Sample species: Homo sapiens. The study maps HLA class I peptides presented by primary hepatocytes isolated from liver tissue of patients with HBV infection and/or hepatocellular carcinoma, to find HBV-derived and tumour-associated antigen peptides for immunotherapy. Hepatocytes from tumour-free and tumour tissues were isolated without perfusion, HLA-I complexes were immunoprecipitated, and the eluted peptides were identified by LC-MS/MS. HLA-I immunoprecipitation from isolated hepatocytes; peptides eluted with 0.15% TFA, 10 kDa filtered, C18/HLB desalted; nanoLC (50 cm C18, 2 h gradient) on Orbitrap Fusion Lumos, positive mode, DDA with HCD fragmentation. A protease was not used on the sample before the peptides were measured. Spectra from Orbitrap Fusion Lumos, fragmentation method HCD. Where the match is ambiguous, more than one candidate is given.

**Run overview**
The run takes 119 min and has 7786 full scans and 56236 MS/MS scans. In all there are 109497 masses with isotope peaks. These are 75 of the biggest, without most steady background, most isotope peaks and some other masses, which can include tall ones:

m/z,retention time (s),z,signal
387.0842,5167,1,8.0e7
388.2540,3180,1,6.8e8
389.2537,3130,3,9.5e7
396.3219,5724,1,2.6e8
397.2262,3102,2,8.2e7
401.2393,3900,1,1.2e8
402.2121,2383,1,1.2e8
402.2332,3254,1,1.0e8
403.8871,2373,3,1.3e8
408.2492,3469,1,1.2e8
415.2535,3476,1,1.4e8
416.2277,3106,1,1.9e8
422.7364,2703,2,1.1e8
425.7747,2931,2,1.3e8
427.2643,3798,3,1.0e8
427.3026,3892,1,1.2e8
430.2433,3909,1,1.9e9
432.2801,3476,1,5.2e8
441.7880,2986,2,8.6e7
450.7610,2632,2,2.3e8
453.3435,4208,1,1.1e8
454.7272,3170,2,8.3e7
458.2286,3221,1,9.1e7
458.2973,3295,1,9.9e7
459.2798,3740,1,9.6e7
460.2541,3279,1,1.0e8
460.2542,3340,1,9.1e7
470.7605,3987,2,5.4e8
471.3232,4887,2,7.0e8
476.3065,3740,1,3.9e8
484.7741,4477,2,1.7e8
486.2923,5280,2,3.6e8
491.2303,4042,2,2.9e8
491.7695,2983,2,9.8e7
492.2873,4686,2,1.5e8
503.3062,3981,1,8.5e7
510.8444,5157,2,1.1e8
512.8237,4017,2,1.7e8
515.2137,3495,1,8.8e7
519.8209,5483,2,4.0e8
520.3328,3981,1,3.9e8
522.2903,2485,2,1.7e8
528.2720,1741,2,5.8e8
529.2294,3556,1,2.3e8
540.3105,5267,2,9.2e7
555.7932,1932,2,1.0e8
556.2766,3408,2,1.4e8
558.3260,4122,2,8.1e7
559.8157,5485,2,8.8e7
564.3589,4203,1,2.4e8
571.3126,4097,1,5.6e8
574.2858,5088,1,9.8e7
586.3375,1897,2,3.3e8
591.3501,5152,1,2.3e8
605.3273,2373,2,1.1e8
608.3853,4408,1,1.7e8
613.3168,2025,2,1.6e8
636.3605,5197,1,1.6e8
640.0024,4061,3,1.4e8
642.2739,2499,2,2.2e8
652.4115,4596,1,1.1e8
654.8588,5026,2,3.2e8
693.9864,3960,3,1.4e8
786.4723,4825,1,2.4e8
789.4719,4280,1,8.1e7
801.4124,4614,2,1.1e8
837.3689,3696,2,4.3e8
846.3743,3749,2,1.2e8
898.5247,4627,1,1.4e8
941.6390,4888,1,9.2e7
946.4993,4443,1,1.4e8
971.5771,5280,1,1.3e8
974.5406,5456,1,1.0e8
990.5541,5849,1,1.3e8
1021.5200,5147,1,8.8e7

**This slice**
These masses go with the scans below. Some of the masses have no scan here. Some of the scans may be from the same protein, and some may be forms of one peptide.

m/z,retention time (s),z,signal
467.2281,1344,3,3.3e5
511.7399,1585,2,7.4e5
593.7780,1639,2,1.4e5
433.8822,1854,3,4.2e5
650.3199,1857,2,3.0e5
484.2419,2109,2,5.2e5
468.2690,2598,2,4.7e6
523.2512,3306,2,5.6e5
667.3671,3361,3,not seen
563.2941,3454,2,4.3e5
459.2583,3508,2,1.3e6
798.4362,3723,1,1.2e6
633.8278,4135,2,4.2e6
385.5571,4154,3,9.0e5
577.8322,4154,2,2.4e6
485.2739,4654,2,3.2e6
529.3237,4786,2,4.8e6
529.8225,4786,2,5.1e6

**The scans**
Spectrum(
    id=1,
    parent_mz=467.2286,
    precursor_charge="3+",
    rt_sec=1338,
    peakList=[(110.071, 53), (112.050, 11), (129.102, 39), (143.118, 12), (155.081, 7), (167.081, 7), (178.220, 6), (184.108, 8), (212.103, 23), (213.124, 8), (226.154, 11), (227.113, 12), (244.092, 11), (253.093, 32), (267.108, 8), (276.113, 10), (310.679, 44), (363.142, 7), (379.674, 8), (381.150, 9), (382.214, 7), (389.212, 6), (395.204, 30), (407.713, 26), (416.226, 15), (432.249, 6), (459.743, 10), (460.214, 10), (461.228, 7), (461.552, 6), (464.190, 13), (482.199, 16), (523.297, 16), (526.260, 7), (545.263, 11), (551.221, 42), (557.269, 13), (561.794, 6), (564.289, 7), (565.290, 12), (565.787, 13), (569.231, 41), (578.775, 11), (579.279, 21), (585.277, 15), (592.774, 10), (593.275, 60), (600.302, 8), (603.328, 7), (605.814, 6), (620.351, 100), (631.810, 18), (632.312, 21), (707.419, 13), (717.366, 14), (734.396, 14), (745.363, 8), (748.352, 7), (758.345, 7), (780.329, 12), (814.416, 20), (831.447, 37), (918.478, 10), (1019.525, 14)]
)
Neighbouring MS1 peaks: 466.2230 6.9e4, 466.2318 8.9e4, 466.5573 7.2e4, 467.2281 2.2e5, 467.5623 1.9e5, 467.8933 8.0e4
Peak identities: 395.20 [y3 +YRG] | 523.30 [y4 +K] | 620.35 [y5 +P] | 310.68 [y5^2] | 734.40 [y6 +N] | 831.45 [y7 +P] | 416.23 [y7^2] | 918.48 [y8 +S] | 459.74 [y8^2] | 1019.53 [y9 +T] | 631.81 [y11^2 +DQ] | 253.09 [b2 +HD] | 381.15 [b3 +Q] | 482.20 [b4 +T] | 569.23 [b5 +S] | 780.33 [b7 +PN] | 603.33 [y5-NH3] | 717.37 [y6-NH3] | 814.42 [y7-NH3] | 407.71 [y7-NH3^2] | 565.29 [y10-H2O^2] | 565.79 [y10-NH3^2] | 363.14 [b3-H2O] | 464.19 [b4-H2O] | 551.22 [b5-H2O] | 276.11 [b5-H2O^2] | 461.23 [prec-H2O^3] | 461.55 [prec-NH3^3] | 184.11 [PN-CO internal] | 212.10 [PN internal] | 226.15 [PK internal] | 244.09 [DQ internal] | 110.07 [immonium H] | 632.31 [y11^2 13C]
Likeliest peptide: HDQTSPNPKYRG
Estimated probability: 0.99
Other contenders: none
From: Tricarboxylate transport protein, mitochondrial (SLC25A1, P53007)

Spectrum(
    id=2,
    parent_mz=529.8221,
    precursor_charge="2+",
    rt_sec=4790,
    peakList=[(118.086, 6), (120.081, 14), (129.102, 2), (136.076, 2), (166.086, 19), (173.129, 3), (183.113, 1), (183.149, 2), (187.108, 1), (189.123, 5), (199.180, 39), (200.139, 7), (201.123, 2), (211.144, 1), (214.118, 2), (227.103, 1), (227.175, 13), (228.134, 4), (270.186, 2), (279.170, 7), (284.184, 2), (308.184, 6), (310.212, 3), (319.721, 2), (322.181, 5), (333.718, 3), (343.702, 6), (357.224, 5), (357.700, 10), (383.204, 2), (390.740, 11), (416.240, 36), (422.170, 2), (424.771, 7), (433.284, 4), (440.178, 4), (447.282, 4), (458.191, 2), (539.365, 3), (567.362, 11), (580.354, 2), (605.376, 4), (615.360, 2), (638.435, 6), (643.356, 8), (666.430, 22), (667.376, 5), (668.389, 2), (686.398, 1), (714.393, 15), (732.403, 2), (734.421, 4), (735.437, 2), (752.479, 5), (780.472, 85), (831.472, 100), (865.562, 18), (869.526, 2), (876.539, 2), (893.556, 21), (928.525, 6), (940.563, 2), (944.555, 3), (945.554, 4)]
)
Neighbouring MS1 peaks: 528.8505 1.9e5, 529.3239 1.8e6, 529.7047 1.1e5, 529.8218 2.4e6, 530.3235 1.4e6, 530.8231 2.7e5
Peak identities: 166.09 [y1 +F] | 279.17 [y2 +L] | 945.55 [y8] | 201.12 [b2 +IS] | 357.22 [b3 +R] | 567.36 [b5 +PI] | 284.18 [b5^2] | 666.43 [b6 +V] | 333.72 [b6^2] | 780.47 [b7 +N] | 390.74 [b7^2] | 893.56 [b8 +L] | 447.28 [b8^2] | 928.53 [y8-NH3] | 183.11 [b2-H2O] | 173.13 [a2] | 539.37 [a5] | 638.44 [a6] | 752.48 [a7] | 865.56 [a8] | 310.21 [PIV internal] | 120.08 [immonium F]
Likeliest peptide: ISRPIVNLF
Estimated probability: 0.99
Other contenders: none
From: Mineralization regulator ANKH (ANKH, Q9HCJ1)
Another precursor seems to contribute: ILPERFLAV (2+, m/z 529.32): 118.09 [y1] | 189.12 [y2] | 227.18 [b2] | 605.38 [y5] | 734.42 [y6] | 831.47 [y7] | 869.53 [b7] | 940.56 [b8] | 944.56 [y8]

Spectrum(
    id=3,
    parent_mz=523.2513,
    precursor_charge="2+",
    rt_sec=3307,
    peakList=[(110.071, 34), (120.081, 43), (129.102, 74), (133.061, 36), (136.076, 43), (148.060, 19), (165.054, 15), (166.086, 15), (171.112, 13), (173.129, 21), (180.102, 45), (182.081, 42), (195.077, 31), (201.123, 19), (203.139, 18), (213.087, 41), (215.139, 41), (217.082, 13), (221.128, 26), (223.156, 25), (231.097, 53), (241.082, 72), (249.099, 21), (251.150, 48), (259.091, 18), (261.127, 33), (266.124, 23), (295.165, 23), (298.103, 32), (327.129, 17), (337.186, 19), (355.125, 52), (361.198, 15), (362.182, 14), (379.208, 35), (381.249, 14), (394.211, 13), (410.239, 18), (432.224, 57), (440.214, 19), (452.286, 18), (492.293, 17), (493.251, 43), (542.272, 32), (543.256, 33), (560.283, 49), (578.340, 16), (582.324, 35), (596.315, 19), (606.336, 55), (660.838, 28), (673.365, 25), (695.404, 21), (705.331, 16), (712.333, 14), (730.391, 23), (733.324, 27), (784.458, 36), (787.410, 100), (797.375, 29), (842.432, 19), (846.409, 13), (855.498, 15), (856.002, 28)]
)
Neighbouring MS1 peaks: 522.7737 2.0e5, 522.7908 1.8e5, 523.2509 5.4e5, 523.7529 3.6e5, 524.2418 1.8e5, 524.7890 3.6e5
Peak identities: 182.08 [y1 +Y] | 295.17 [y2 +L] | 432.22 [y3 +H] | 560.28 [y4 +Q] | 673.37 [y5 +L] | 337.19 [y5^2] | 730.39 [y6 +G] | 787.41 [y7 +G] | 394.21 [y7^2] | 259.09 [b2 +EE] | 542.27 [y4-H2O] | 543.26 [y4-NH3] | 241.08 [b2-H2O] | 298.10 [b3-H2O] | 355.13 [b4-H2O] | 733.32 [b7-H2O] | 846.41 [b8-H2O] | 231.10 [a2] | 379.21 [LQH internal] | 492.29 [LQHL internal] | 110.07 [immonium H] | 136.08 [immonium Y]
Likeliest peptide: EEGGLQHLY
Estimated probability: 0.99
Other contenders: none
From: Protein zyg-11 homolog B (ZYG11B, Q9C0D3)

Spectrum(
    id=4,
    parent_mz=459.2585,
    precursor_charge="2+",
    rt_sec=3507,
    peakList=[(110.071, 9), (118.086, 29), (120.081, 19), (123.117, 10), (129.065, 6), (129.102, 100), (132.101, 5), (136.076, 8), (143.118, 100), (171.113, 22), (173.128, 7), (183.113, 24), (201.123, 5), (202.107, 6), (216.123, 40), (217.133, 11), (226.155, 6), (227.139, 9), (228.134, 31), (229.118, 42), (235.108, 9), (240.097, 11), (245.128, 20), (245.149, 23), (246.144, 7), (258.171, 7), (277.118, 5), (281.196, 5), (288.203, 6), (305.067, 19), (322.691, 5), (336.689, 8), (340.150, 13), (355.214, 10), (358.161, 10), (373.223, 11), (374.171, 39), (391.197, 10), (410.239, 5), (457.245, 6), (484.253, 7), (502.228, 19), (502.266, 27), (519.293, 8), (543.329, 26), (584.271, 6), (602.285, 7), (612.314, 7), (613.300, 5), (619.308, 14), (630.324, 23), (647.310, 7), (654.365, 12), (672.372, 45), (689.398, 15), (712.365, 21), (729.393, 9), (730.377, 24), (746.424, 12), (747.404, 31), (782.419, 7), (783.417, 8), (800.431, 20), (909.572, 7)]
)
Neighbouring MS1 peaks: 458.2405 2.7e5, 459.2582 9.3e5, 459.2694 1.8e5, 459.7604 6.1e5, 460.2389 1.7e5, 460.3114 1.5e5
Peak identities: 118.09 [y1 +V] | 246.14 [y2 +Q] | 619.31 [y5 +PFE] | 747.40 [y6 +K] | 171.11 [b2 +GL] | 543.33 [b5 +KPF] | 672.37 [b6 +E] | 336.69 [b6^2] | 800.43 [b7 +Q] | 228.13 [y2-H2O] | 229.12 [y2-NH3] | 358.16 [y3-NH3] | 602.29 [y5-NH3] | 729.39 [y6-H2O] | 730.38 [y6-NH3] | 281.20 [b3-H2O] | 654.37 [b6-H2O] | 782.42 [b7-H2O] | 143.12 [a2] | 217.13 [PF-CO internal] | 226.16 [KP internal] | 245.13 [PF internal] | 277.12 [FE internal] | 373.22 [KPF internal] | 374.17 [PFE internal] | 502.23 [PFEQ internal] | 502.27 [KPFE internal] | 120.08 [immonium F]
Likeliest peptide: GLKPFEQV
Estimated probability: 0.98
Other contenders: none
From: Long-chain-fatty-acid--CoA ligase 1 (ACSL1, P33121)

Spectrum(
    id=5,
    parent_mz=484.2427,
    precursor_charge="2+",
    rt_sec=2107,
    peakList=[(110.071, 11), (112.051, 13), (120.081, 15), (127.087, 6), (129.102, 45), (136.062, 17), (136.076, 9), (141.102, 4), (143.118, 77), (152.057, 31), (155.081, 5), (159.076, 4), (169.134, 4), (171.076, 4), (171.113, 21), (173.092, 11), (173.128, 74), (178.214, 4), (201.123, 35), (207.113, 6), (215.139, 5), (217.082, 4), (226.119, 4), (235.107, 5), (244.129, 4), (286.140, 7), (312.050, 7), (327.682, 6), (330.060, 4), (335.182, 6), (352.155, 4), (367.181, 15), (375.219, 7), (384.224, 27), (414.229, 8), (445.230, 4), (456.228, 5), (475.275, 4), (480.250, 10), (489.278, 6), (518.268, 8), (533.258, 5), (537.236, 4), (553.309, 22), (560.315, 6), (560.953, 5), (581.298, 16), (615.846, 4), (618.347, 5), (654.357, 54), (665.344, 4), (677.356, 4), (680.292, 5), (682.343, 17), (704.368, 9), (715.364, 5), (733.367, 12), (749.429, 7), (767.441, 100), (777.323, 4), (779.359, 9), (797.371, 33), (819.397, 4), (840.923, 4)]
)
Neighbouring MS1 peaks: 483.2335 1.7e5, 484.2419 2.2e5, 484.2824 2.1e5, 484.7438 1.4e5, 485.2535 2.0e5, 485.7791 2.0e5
Peak identities: 352.16 [y3 +SM[Oxidation]V] | 480.25 [y4 +K] | 581.30 [y5 +T] | 682.34 [y6 +T] | 797.37 [y7 +D] | 171.11 [b2 +GL] | 286.14 [b3 +D] | 201.12 [y2-CH4SO] | 618.35 [y6-CH4SO] | 779.36 [y7-H2O] | 143.12 [a2]
Likeliest peptide: GLDTTKSM[Oxidation]V
Estimated probability: 0.99
Other contenders: none
From: Perilipin-4 (PLIN4, Q96Q06)

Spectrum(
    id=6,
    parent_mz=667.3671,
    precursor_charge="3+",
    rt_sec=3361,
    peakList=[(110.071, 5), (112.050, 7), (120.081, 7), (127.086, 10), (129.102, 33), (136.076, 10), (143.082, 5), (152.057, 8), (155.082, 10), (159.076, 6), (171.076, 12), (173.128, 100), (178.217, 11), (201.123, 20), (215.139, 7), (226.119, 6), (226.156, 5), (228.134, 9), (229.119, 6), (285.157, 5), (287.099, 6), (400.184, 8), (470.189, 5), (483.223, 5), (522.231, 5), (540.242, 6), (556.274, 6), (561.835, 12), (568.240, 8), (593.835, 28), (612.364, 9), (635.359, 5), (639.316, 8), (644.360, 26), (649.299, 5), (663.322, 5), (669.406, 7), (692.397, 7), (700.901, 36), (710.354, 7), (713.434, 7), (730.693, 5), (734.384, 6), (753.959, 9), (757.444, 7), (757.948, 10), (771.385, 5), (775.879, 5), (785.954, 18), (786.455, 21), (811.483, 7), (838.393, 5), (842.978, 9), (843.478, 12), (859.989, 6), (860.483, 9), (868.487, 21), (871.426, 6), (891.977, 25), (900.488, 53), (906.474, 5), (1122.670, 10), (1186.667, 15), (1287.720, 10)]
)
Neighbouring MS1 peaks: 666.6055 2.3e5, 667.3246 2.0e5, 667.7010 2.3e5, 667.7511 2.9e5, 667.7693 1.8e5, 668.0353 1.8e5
Peak identities: 713.43 [y6] | 1186.67 [y10] | 593.84 [y10^2] | 1287.72 [y11 +T] | 644.36 [y11^2] | 700.90 [y12^2 +L] | 757.44 [y13^2 +L] | 785.95 [y14^2 +G] | 842.98 [y15^2 +N] | 900.49 [y16^2 +D] | 201.12 [b2 +SI] | 1122.67 [y10-CH4SO] | 561.84 [y10-CH4SO^2] | 612.36 [y11-CH4SO^2] | 635.36 [y11-H2O^2] | 753.96 [y14-CH4SO^2] | 868.49 [y16-CH4SO^2] | 891.98 [y16-NH3^2] | 470.19 [b5-NH3] | 173.13 [a2] | 215.14 [LT internal] | 229.12 [ID internal] | 285.16 [NGL internal] | 287.10 [DNG internal] | 400.18 [IDNG internal] | 757.95 [y13^2 13C] | 786.46 [y14^2 13C] | 843.48 [y15^2 13C]
Likeliest peptide: SIDNGLLTPTM[Oxidation]KAKRPEL
Estimated probability: 0.90
Other contenders: none
From: Long-chain-fatty-acid--CoA ligase 1 (ACSL1, P33121)

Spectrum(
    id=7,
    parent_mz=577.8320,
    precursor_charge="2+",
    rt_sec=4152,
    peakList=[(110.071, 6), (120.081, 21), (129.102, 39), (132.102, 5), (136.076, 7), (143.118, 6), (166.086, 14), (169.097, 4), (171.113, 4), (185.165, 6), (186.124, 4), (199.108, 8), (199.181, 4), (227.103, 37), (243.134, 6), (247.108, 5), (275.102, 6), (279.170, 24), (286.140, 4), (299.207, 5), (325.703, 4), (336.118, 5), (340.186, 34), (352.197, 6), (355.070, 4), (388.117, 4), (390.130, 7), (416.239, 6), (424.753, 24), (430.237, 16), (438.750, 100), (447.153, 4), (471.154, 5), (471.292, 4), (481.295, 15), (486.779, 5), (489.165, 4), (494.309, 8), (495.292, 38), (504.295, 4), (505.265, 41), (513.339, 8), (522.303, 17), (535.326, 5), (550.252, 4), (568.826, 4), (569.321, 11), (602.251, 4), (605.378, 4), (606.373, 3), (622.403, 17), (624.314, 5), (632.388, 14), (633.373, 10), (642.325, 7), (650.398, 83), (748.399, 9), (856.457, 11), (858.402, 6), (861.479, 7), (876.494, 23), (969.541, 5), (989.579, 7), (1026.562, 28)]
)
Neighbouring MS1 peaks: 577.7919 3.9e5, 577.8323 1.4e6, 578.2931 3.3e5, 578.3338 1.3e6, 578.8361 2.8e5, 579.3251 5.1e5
Peak identities: 166.09 [y1 +F] | 279.17 [y2 +L] | 505.27 [y4 +PE] | 642.33 [y5 +H] | 856.46 [y7 +TL] | 969.54 [y8 +I] | 1026.56 [y9 +G] | 186.12 [b2 +KG] | 299.21 [b3 +I] | 513.34 [b5 +TL] | 650.40 [b6 +H] | 325.70 [b6^2] | 876.49 [b8 +PE] | 438.75 [b8^2] | 989.58 [b9 +L] | 495.29 [b9^2] | 624.31 [y5-H2O] | 169.10 [b2-NH3] | 632.39 [b6-H2O] | 633.37 [b6-NH3] | 430.24 [b8-NH3^2] | 486.78 [b9-NH3^2] | 622.40 [a6] | 568.83 [prec-H2O^2] | 569.32 [prec-NH3^2] | 143.12 [GI-CO internal] | 171.11 [GI internal] | 199.11 [PE-CO internal] | 227.10 [PE internal] | 243.13 [EL internal] | 340.19 [PEL internal] | 352.20 [TLH internal] | 110.07 [immonium H] | 120.08 [immonium F]
Likeliest peptide: KGITLHPELF
Estimated probability: 0.99
Other contenders: none
From: Long-chain-fatty-acid--CoA ligase 1 (ACSL1, P33121)

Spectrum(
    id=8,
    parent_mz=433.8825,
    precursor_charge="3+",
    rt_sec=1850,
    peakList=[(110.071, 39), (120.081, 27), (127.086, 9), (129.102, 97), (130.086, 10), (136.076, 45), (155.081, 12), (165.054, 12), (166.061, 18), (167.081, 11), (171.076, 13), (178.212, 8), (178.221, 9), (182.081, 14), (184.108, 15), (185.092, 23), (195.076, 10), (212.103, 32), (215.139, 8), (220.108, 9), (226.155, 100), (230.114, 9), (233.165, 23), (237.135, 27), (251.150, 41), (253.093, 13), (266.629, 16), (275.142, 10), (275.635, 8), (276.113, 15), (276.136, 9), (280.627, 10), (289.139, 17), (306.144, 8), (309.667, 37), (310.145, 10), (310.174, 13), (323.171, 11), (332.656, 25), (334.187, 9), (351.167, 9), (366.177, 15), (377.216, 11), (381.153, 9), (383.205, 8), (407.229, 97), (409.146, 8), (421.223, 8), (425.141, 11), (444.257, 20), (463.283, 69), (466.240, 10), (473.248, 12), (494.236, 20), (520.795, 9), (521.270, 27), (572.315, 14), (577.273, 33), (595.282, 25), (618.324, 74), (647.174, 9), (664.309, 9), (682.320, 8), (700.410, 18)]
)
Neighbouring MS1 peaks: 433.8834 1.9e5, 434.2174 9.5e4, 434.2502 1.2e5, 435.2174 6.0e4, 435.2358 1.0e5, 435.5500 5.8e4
Peak identities: 182.08 [y1 +Y] | 310.17 [y2 +K] | 407.23 [y3 +P] | 521.27 [y4 +N] | 618.32 [y5 +P] | 309.67 [y5^2] | 251.15 [b2 +IH] | 366.18 [b3 +D] | 494.24 [b4 +Q] | 595.28 [b5 +T] | 682.32 [b6 +S] | 577.27 [b5-H2O] | 289.14 [b5-H2O^2] | 664.31 [b6-H2O] | 332.66 [b6-H2O^2] | 466.24 [a4] | 381.15 [HDQ internal] | 110.07 [immonium H] | 136.08 [immonium Y]
Likeliest peptide: IHDQTSPNPKY
Estimated probability: 0.99
Other contenders: none
From: Tricarboxylate transport protein, mitochondrial (SLC25A1, P53007)

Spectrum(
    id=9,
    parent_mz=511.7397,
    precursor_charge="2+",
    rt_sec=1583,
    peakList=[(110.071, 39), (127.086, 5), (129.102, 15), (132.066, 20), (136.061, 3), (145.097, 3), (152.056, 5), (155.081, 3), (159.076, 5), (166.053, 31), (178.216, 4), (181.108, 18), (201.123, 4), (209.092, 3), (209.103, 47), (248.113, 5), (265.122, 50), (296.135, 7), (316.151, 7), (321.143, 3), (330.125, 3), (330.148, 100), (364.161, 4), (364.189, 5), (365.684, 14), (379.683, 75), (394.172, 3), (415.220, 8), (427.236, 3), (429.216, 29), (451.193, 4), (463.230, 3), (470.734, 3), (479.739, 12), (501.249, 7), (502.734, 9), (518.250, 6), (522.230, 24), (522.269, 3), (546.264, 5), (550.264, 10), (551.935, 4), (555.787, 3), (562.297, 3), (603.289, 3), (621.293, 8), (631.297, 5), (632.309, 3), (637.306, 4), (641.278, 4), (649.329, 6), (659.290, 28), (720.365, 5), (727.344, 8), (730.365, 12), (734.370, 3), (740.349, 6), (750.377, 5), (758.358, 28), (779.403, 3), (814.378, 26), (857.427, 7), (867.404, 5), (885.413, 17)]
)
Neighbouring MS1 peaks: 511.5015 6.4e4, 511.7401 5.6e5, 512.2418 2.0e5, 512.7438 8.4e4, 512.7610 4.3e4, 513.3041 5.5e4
Peak identities: 166.05 [y1 +M[Oxidation]] | 265.12 [y2 +V] | 364.19 [y3 +V] | 501.25 [y4 +H] | 727.34 [y6 +PE] | 814.38 [y7 +S] | 885.41 [y8 +A] | 209.10 [b2 +HA] | 296.14 [b3 +S] | 522.23 [b5 +PE] | 659.29 [b6 +H] | 330.15 [b6^2] | 758.36 [b7 +V] | 379.68 [b7^2] | 857.43 [b8 +V] | 429.22 [b8^2] | 201.12 [y2-CH4SO] | 750.38 [y7-CH4SO] | 867.40 [y8-H2O] | 641.28 [b6-H2O] | 321.14 [b6-H2O^2] | 740.35 [b7-H2O] | 181.11 [a2] | 631.30 [a6] | 730.37 [a7] | 479.74 [prec-CH4SO^2] | 502.73 [prec-H2O^2] | 159.08 [AS internal] | 364.16 [PEH internal] | 451.19 [SPEH internal] | 463.23 [PEHV internal] | 562.30 [PEHVV internal] | 110.07 [immonium H]
Likeliest peptide: HASPEHVVM[Oxidation]
Estimated probability: 0.99
Other contenders: none
From: Inter-alpha-trypsin inhibitor heavy chain H4 (ITIH4, Q3T052, Bos taurus), a common contaminant

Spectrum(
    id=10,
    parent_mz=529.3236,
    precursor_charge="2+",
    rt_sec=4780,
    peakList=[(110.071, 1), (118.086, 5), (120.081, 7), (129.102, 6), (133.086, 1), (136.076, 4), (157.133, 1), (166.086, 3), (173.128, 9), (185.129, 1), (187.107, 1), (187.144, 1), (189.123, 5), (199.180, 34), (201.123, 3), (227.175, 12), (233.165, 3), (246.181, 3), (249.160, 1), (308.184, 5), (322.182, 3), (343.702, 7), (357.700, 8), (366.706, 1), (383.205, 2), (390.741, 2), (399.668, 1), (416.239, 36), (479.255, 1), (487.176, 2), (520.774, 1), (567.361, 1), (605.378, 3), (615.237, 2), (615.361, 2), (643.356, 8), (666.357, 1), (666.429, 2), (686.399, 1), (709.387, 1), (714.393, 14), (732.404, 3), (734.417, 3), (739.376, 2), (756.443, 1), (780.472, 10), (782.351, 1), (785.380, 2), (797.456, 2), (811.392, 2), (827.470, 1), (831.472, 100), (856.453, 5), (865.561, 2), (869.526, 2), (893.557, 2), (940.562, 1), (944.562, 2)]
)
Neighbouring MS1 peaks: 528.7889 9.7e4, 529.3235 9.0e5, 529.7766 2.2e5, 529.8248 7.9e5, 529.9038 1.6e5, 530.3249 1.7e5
Peak identities: 118.09 [y1 +V] | 189.12 [y2 +A] | 605.38 [y5 +RFL] | 734.42 [y6 +E] | 831.47 [y7 +P] | 416.24 [y7^2] | 944.56 [y8 +L] | 227.18 [b2 +IL] | 756.44 [b6] | 869.53 [b7 +L] | 940.56 [b8 +A] | 199.18 [a2] | 157.13 [LA-CO internal] | 185.13 [LA internal] | 383.21 [PER internal] | 643.36 [PERFL internal] | 714.39 [PERFLA internal] | 120.08 [immonium F]
Likeliest peptide: ILPERFLAV
Estimated probability: 0.99
Other contenders: none
From: Estradiol 17-beta-dehydrogenase 11 (HSD17B11, Q8NBQ5)
Another precursor seems to contribute: ISRPIVNLF (2+, m/z 529.82): 166.09 [y1] | 201.12 [b2] | 567.36 [b5] | 666.43 [b6] | 780.47 [b7] | 893.56 [b8]

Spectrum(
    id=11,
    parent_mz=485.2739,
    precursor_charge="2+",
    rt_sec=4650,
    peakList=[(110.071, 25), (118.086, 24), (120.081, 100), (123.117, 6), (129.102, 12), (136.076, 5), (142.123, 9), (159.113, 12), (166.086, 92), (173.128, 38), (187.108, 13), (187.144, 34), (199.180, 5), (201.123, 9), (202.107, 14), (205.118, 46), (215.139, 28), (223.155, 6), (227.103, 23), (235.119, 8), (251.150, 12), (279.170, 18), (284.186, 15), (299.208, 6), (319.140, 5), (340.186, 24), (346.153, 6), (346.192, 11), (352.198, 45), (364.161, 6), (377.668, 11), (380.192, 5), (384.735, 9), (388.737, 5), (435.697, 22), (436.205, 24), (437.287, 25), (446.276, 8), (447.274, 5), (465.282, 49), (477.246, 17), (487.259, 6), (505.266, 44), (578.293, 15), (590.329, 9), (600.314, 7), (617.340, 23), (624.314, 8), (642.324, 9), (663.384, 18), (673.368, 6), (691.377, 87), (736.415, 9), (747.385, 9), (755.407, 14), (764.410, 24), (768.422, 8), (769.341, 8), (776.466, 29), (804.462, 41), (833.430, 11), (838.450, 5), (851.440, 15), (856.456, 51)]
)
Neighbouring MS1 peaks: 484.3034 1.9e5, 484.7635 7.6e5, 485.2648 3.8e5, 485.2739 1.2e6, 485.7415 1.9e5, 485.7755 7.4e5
Relative to scan 7, the neutral mass is about 185.12 Da lighter. Shared peaks include scan 7's y1, y2, y4, y5 and y7. Moved by the same mass, divided by the ion's charge: that scan's b6 to 465.28 (b4 here), b8 to 691.38 (b6 here), b8^2 to 346.19 (b6^2 here), b9 to 804.46 (b7 here).
Peak identities: 166.09 [y1 +F] | 279.17 [y2 +L] | 505.27 [y4 +PE] | 642.32 [y5 +H] | 755.41 [y6 +L] | 856.46 [y7 +T] | 215.14 [b2 +IT] | 465.28 [b4 +LH] | 691.38 [b6 +PE] | 346.19 [b6^2] | 804.46 [b7 +L] | 487.26 [y4-H2O] | 624.31 [y5-H2O] | 838.45 [y7-H2O] | 447.27 [b4-H2O] | 673.37 [b6-H2O] | 187.14 [a2] | 437.29 [a4] | 663.38 [a6] | 776.47 [a7] | 223.16 [LH-CO internal] | 227.10 [PE internal] | 235.12 [HP internal] | 251.15 [LH internal] | 340.19 [PEL internal] | 346.15 [HPE-H2O internal] | 352.20 [TLH internal] | 364.16 [HPE internal] | 477.25 [LHPE internal] | 110.07 [immonium H] | 120.08 [immonium F]
Likeliest peptide: ITLHPELF
Estimated probability: 0.99
Other contenders: none
From: Long-chain-fatty-acid--CoA ligase 1 (ACSL1, P33121)
Another precursor seems to contribute: KGIFNGFSV (2+, m/z 484.76): 118.09 [y1] | 205.12 [y2] | 299.21 [b3] | 446.28 [b4] | 617.34 [b6] | 764.41 [b7] | 851.44 [b8]

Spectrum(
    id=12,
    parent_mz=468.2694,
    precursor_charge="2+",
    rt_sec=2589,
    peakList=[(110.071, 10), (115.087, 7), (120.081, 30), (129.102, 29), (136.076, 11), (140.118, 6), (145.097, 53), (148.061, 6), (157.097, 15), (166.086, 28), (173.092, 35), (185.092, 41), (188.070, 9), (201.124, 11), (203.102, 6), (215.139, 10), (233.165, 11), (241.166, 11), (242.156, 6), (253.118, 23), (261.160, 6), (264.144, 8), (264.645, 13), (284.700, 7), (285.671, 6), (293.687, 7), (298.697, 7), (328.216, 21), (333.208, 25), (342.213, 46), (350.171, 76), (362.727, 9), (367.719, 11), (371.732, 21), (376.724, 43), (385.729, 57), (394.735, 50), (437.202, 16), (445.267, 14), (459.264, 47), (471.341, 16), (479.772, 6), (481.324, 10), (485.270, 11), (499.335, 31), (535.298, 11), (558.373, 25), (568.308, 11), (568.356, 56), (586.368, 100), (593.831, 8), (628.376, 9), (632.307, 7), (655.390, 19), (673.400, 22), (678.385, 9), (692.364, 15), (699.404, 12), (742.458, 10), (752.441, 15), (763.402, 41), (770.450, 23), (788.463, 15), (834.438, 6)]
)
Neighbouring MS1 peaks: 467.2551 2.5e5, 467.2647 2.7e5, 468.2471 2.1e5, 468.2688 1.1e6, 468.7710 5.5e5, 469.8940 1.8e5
Peak identities: 166.09 [y1 +F] | 253.12 [y2 +S] | 350.17 [y3 +P] | 437.20 [y4 +S] | 678.39 [y6 +KL] | 499.34 [b4] | 586.37 [b5 +S] | 293.69 [b5^2] | 342.21 [b6^2 +P] | 770.45 [b7 +S] | 385.73 [b7^2] | 481.32 [b4-H2O] | 241.17 [b4-H2O^2] | 568.36 [b5-H2O] | 333.21 [b6-H2O^2] | 752.44 [b7-H2O] | 376.72 [b7-H2O^2] | 471.34 [a4] | 558.37 [a5] | 742.46 [a7] | 459.26 [prec-H2O^2] | 157.10 [SP-CO internal] | 185.09 [SP internal] | 201.12 [LS internal] | 120.08 [immonium F]
Likeliest peptide: RTKLSPSF
Estimated probability: 0.99
Other contenders: none
From: Vascular endothelial growth factor receptor 2 (KDR, P35968)

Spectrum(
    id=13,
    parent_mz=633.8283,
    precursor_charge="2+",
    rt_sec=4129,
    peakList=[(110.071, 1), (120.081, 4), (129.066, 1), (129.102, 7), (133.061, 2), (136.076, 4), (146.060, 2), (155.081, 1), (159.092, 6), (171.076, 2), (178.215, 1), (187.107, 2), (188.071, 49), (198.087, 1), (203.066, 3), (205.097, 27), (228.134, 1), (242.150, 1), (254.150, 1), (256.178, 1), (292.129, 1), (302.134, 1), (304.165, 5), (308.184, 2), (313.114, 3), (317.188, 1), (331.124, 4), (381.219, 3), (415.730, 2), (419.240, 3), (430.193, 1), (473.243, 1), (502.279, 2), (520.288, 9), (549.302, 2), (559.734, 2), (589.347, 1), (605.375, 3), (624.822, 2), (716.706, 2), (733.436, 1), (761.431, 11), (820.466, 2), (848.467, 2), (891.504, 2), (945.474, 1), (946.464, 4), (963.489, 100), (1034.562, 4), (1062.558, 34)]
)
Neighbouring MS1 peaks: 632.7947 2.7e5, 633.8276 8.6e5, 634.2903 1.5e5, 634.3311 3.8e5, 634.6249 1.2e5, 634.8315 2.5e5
Peak identities: 205.10 [y1 +W] | 304.17 [y2 +V] | 256.18 [b2 +RV] | 419.24 [b3 +Y] | 520.29 [b4 +T] | 317.19 [b5^2 +I] | 761.43 [b6 +Q] | 381.22 [b6^2] | 848.47 [b7 +S] | 963.49 [b8 +D] | 1062.56 [b9 +V] | 502.28 [b4-H2O] | 308.18 [b5-H2O^2] | 415.73 [b7-H2O^2] | 945.47 [b8-H2O] | 946.46 [b8-NH3] | 473.24 [b8-H2O^2] | 733.44 [a6] | 820.47 [a7] | 1034.56 [a9] | 624.82 [prec-H2O^2] | 203.07 [SD internal] | 242.15 [IQ internal] | 302.13 [SDV internal] | 313.11 [QSD-H2O internal] | 331.12 [QSD internal] | 430.19 [QSDV internal] | 136.08 [immonium Y] | 159.09 [immonium W]
Likeliest peptide: RVYTIQSDVW
Estimated probability: 0.99
Other contenders: none
From: Vascular endothelial growth factor receptor 2 (KDR, P35968)

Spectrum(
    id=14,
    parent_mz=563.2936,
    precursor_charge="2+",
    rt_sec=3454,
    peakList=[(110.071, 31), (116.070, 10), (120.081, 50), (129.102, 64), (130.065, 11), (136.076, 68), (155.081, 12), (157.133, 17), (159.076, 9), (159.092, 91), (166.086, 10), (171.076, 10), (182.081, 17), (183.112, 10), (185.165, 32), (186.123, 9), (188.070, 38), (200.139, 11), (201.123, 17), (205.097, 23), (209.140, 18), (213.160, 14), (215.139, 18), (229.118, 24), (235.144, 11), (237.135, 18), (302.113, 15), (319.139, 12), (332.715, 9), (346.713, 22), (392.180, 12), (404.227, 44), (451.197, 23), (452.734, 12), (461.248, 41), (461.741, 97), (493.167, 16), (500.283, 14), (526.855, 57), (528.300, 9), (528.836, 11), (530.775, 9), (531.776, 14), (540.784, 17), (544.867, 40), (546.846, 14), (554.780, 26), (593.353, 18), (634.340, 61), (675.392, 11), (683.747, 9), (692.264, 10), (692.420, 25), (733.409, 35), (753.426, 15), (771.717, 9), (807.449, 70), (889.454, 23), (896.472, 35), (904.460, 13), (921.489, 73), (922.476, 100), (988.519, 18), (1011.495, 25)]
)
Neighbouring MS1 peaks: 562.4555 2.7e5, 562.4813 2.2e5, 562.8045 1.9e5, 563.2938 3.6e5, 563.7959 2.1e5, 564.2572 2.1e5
Peak identities: 205.10 [y1 +W] | 319.14 [y2 +N] | 889.45 [y7] | 988.52 [y8 +V] | 237.14 [b2 +HV] | 593.35 [b5 +RSI] | 692.42 [b6 +V] | 346.71 [b6^2] | 807.45 [b7 +D] | 404.23 [b7^2] | 921.49 [b8 +N] | 461.25 [b8^2] | 302.11 [y2-NH3] | 675.39 [b6-NH3] | 904.46 [b8-NH3] | 452.73 [b8-NH3^2] | 209.14 [a2] | 554.78 [prec-NH3^2] | 110.07 [immonium H] | 159.09 [immonium W]
Likeliest peptide: HVRSIVDNW
Estimated probability: 0.99
Other contenders: none
From: NAD-dependent malic enzyme, mitochondrial (ME2, P23368)

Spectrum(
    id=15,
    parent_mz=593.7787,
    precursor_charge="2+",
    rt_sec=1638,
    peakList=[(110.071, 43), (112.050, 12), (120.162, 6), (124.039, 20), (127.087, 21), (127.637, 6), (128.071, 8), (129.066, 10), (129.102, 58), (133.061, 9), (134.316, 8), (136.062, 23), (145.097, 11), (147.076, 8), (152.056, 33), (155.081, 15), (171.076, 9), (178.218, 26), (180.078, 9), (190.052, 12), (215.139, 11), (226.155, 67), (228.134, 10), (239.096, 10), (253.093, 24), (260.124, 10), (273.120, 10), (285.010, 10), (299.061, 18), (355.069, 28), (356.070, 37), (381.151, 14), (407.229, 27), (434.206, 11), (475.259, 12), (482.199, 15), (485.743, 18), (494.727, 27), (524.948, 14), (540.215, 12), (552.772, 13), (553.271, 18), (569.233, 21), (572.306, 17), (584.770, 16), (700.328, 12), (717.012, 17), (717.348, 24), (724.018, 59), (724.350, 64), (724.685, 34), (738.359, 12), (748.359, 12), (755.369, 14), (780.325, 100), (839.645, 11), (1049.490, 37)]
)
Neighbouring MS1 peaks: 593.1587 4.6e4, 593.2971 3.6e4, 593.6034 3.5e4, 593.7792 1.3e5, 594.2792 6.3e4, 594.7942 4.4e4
Compared with scan 8, this peptide measures about 113.08 Da lighter. The peaks in common include scan 8's y3. Moved by the same mass: that scan's b3 to 253.09 (b2 here), b4 to 381.15 (b3 here), b5 to 482.20 (b4 here), b6 to 569.23 (b5 here).
Peak identities: 407.23 [y3 +PKY] | 1049.49 [y9] | 253.09 [b2 +HD] | 381.15 [b3 +Q] | 482.20 [b4 +T] | 569.23 [b5 +S] | 780.33 [b7 +PN] | 494.73 [b9-NH3^2] | 584.77 [prec-H2O^2] | 110.07 [immonium H]
Likeliest peptide: HDQTSPNPKY
Estimated probability: 0.90
Other contenders: none
From: Tricarboxylate transport protein, mitochondrial (SLC25A1, P53007)

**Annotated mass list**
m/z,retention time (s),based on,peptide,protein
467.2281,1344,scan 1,HDQTSPNPKYRG,SLC25A1
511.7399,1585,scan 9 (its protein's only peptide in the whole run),HASPEHVVM[Oxidation],"ITIH4 of Bos taurus, a contaminant (rests on one peptide)"
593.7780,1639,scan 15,HDQTSPNPKY,SLC25A1
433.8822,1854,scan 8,IHDQTSPNPKY,SLC25A1
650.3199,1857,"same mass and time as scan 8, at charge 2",IHDQTSPNPKY,SLC25A1
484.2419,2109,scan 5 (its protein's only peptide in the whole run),GLDTTKSM[Oxidation]V,PLIN4 (rests on one peptide)
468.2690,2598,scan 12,RTKLSPSF,KDR
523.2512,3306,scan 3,EEGGLQHLY,ZYG11B
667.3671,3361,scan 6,SIDNGLLTPTM[Oxidation]KAKRPEL,ACSL1
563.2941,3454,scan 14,HVRSIVDNW,ME2
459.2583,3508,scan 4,GLKPFEQV,ACSL1
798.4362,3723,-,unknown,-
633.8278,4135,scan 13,RVYTIQSDVW,KDR
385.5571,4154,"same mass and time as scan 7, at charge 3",KGITLHPELF,ACSL1
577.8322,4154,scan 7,KGITLHPELF,ACSL1
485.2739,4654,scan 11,ITLHPELF,ACSL1
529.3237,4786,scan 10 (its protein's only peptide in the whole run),ILPERFLAV,HSD17B11 (rests on one peptide)
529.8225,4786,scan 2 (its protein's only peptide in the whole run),ISRPIVNLF,ANKH (rests on one peptide)

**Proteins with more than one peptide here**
- Scans 1, 8 and 15: 3 peptides of Tricarboxylate transport protein, mitochondrial (SLC25A1, P53007). These scans cover residues 151-163 of its 311 residues.
- Scans 4, 6, 7 and 11: 4 peptides of Long-chain-fatty-acid--CoA ligase 1 (ACSL1, P33121). These scans cover residues 646-681 of its 698 residues.
- Scans 12 and 13: 2 peptides of Vascular endothelial growth factor receptor 2 (KDR, P35968). These scans cover residues 1080-1089 and 1275-1282 of its 1356 residues.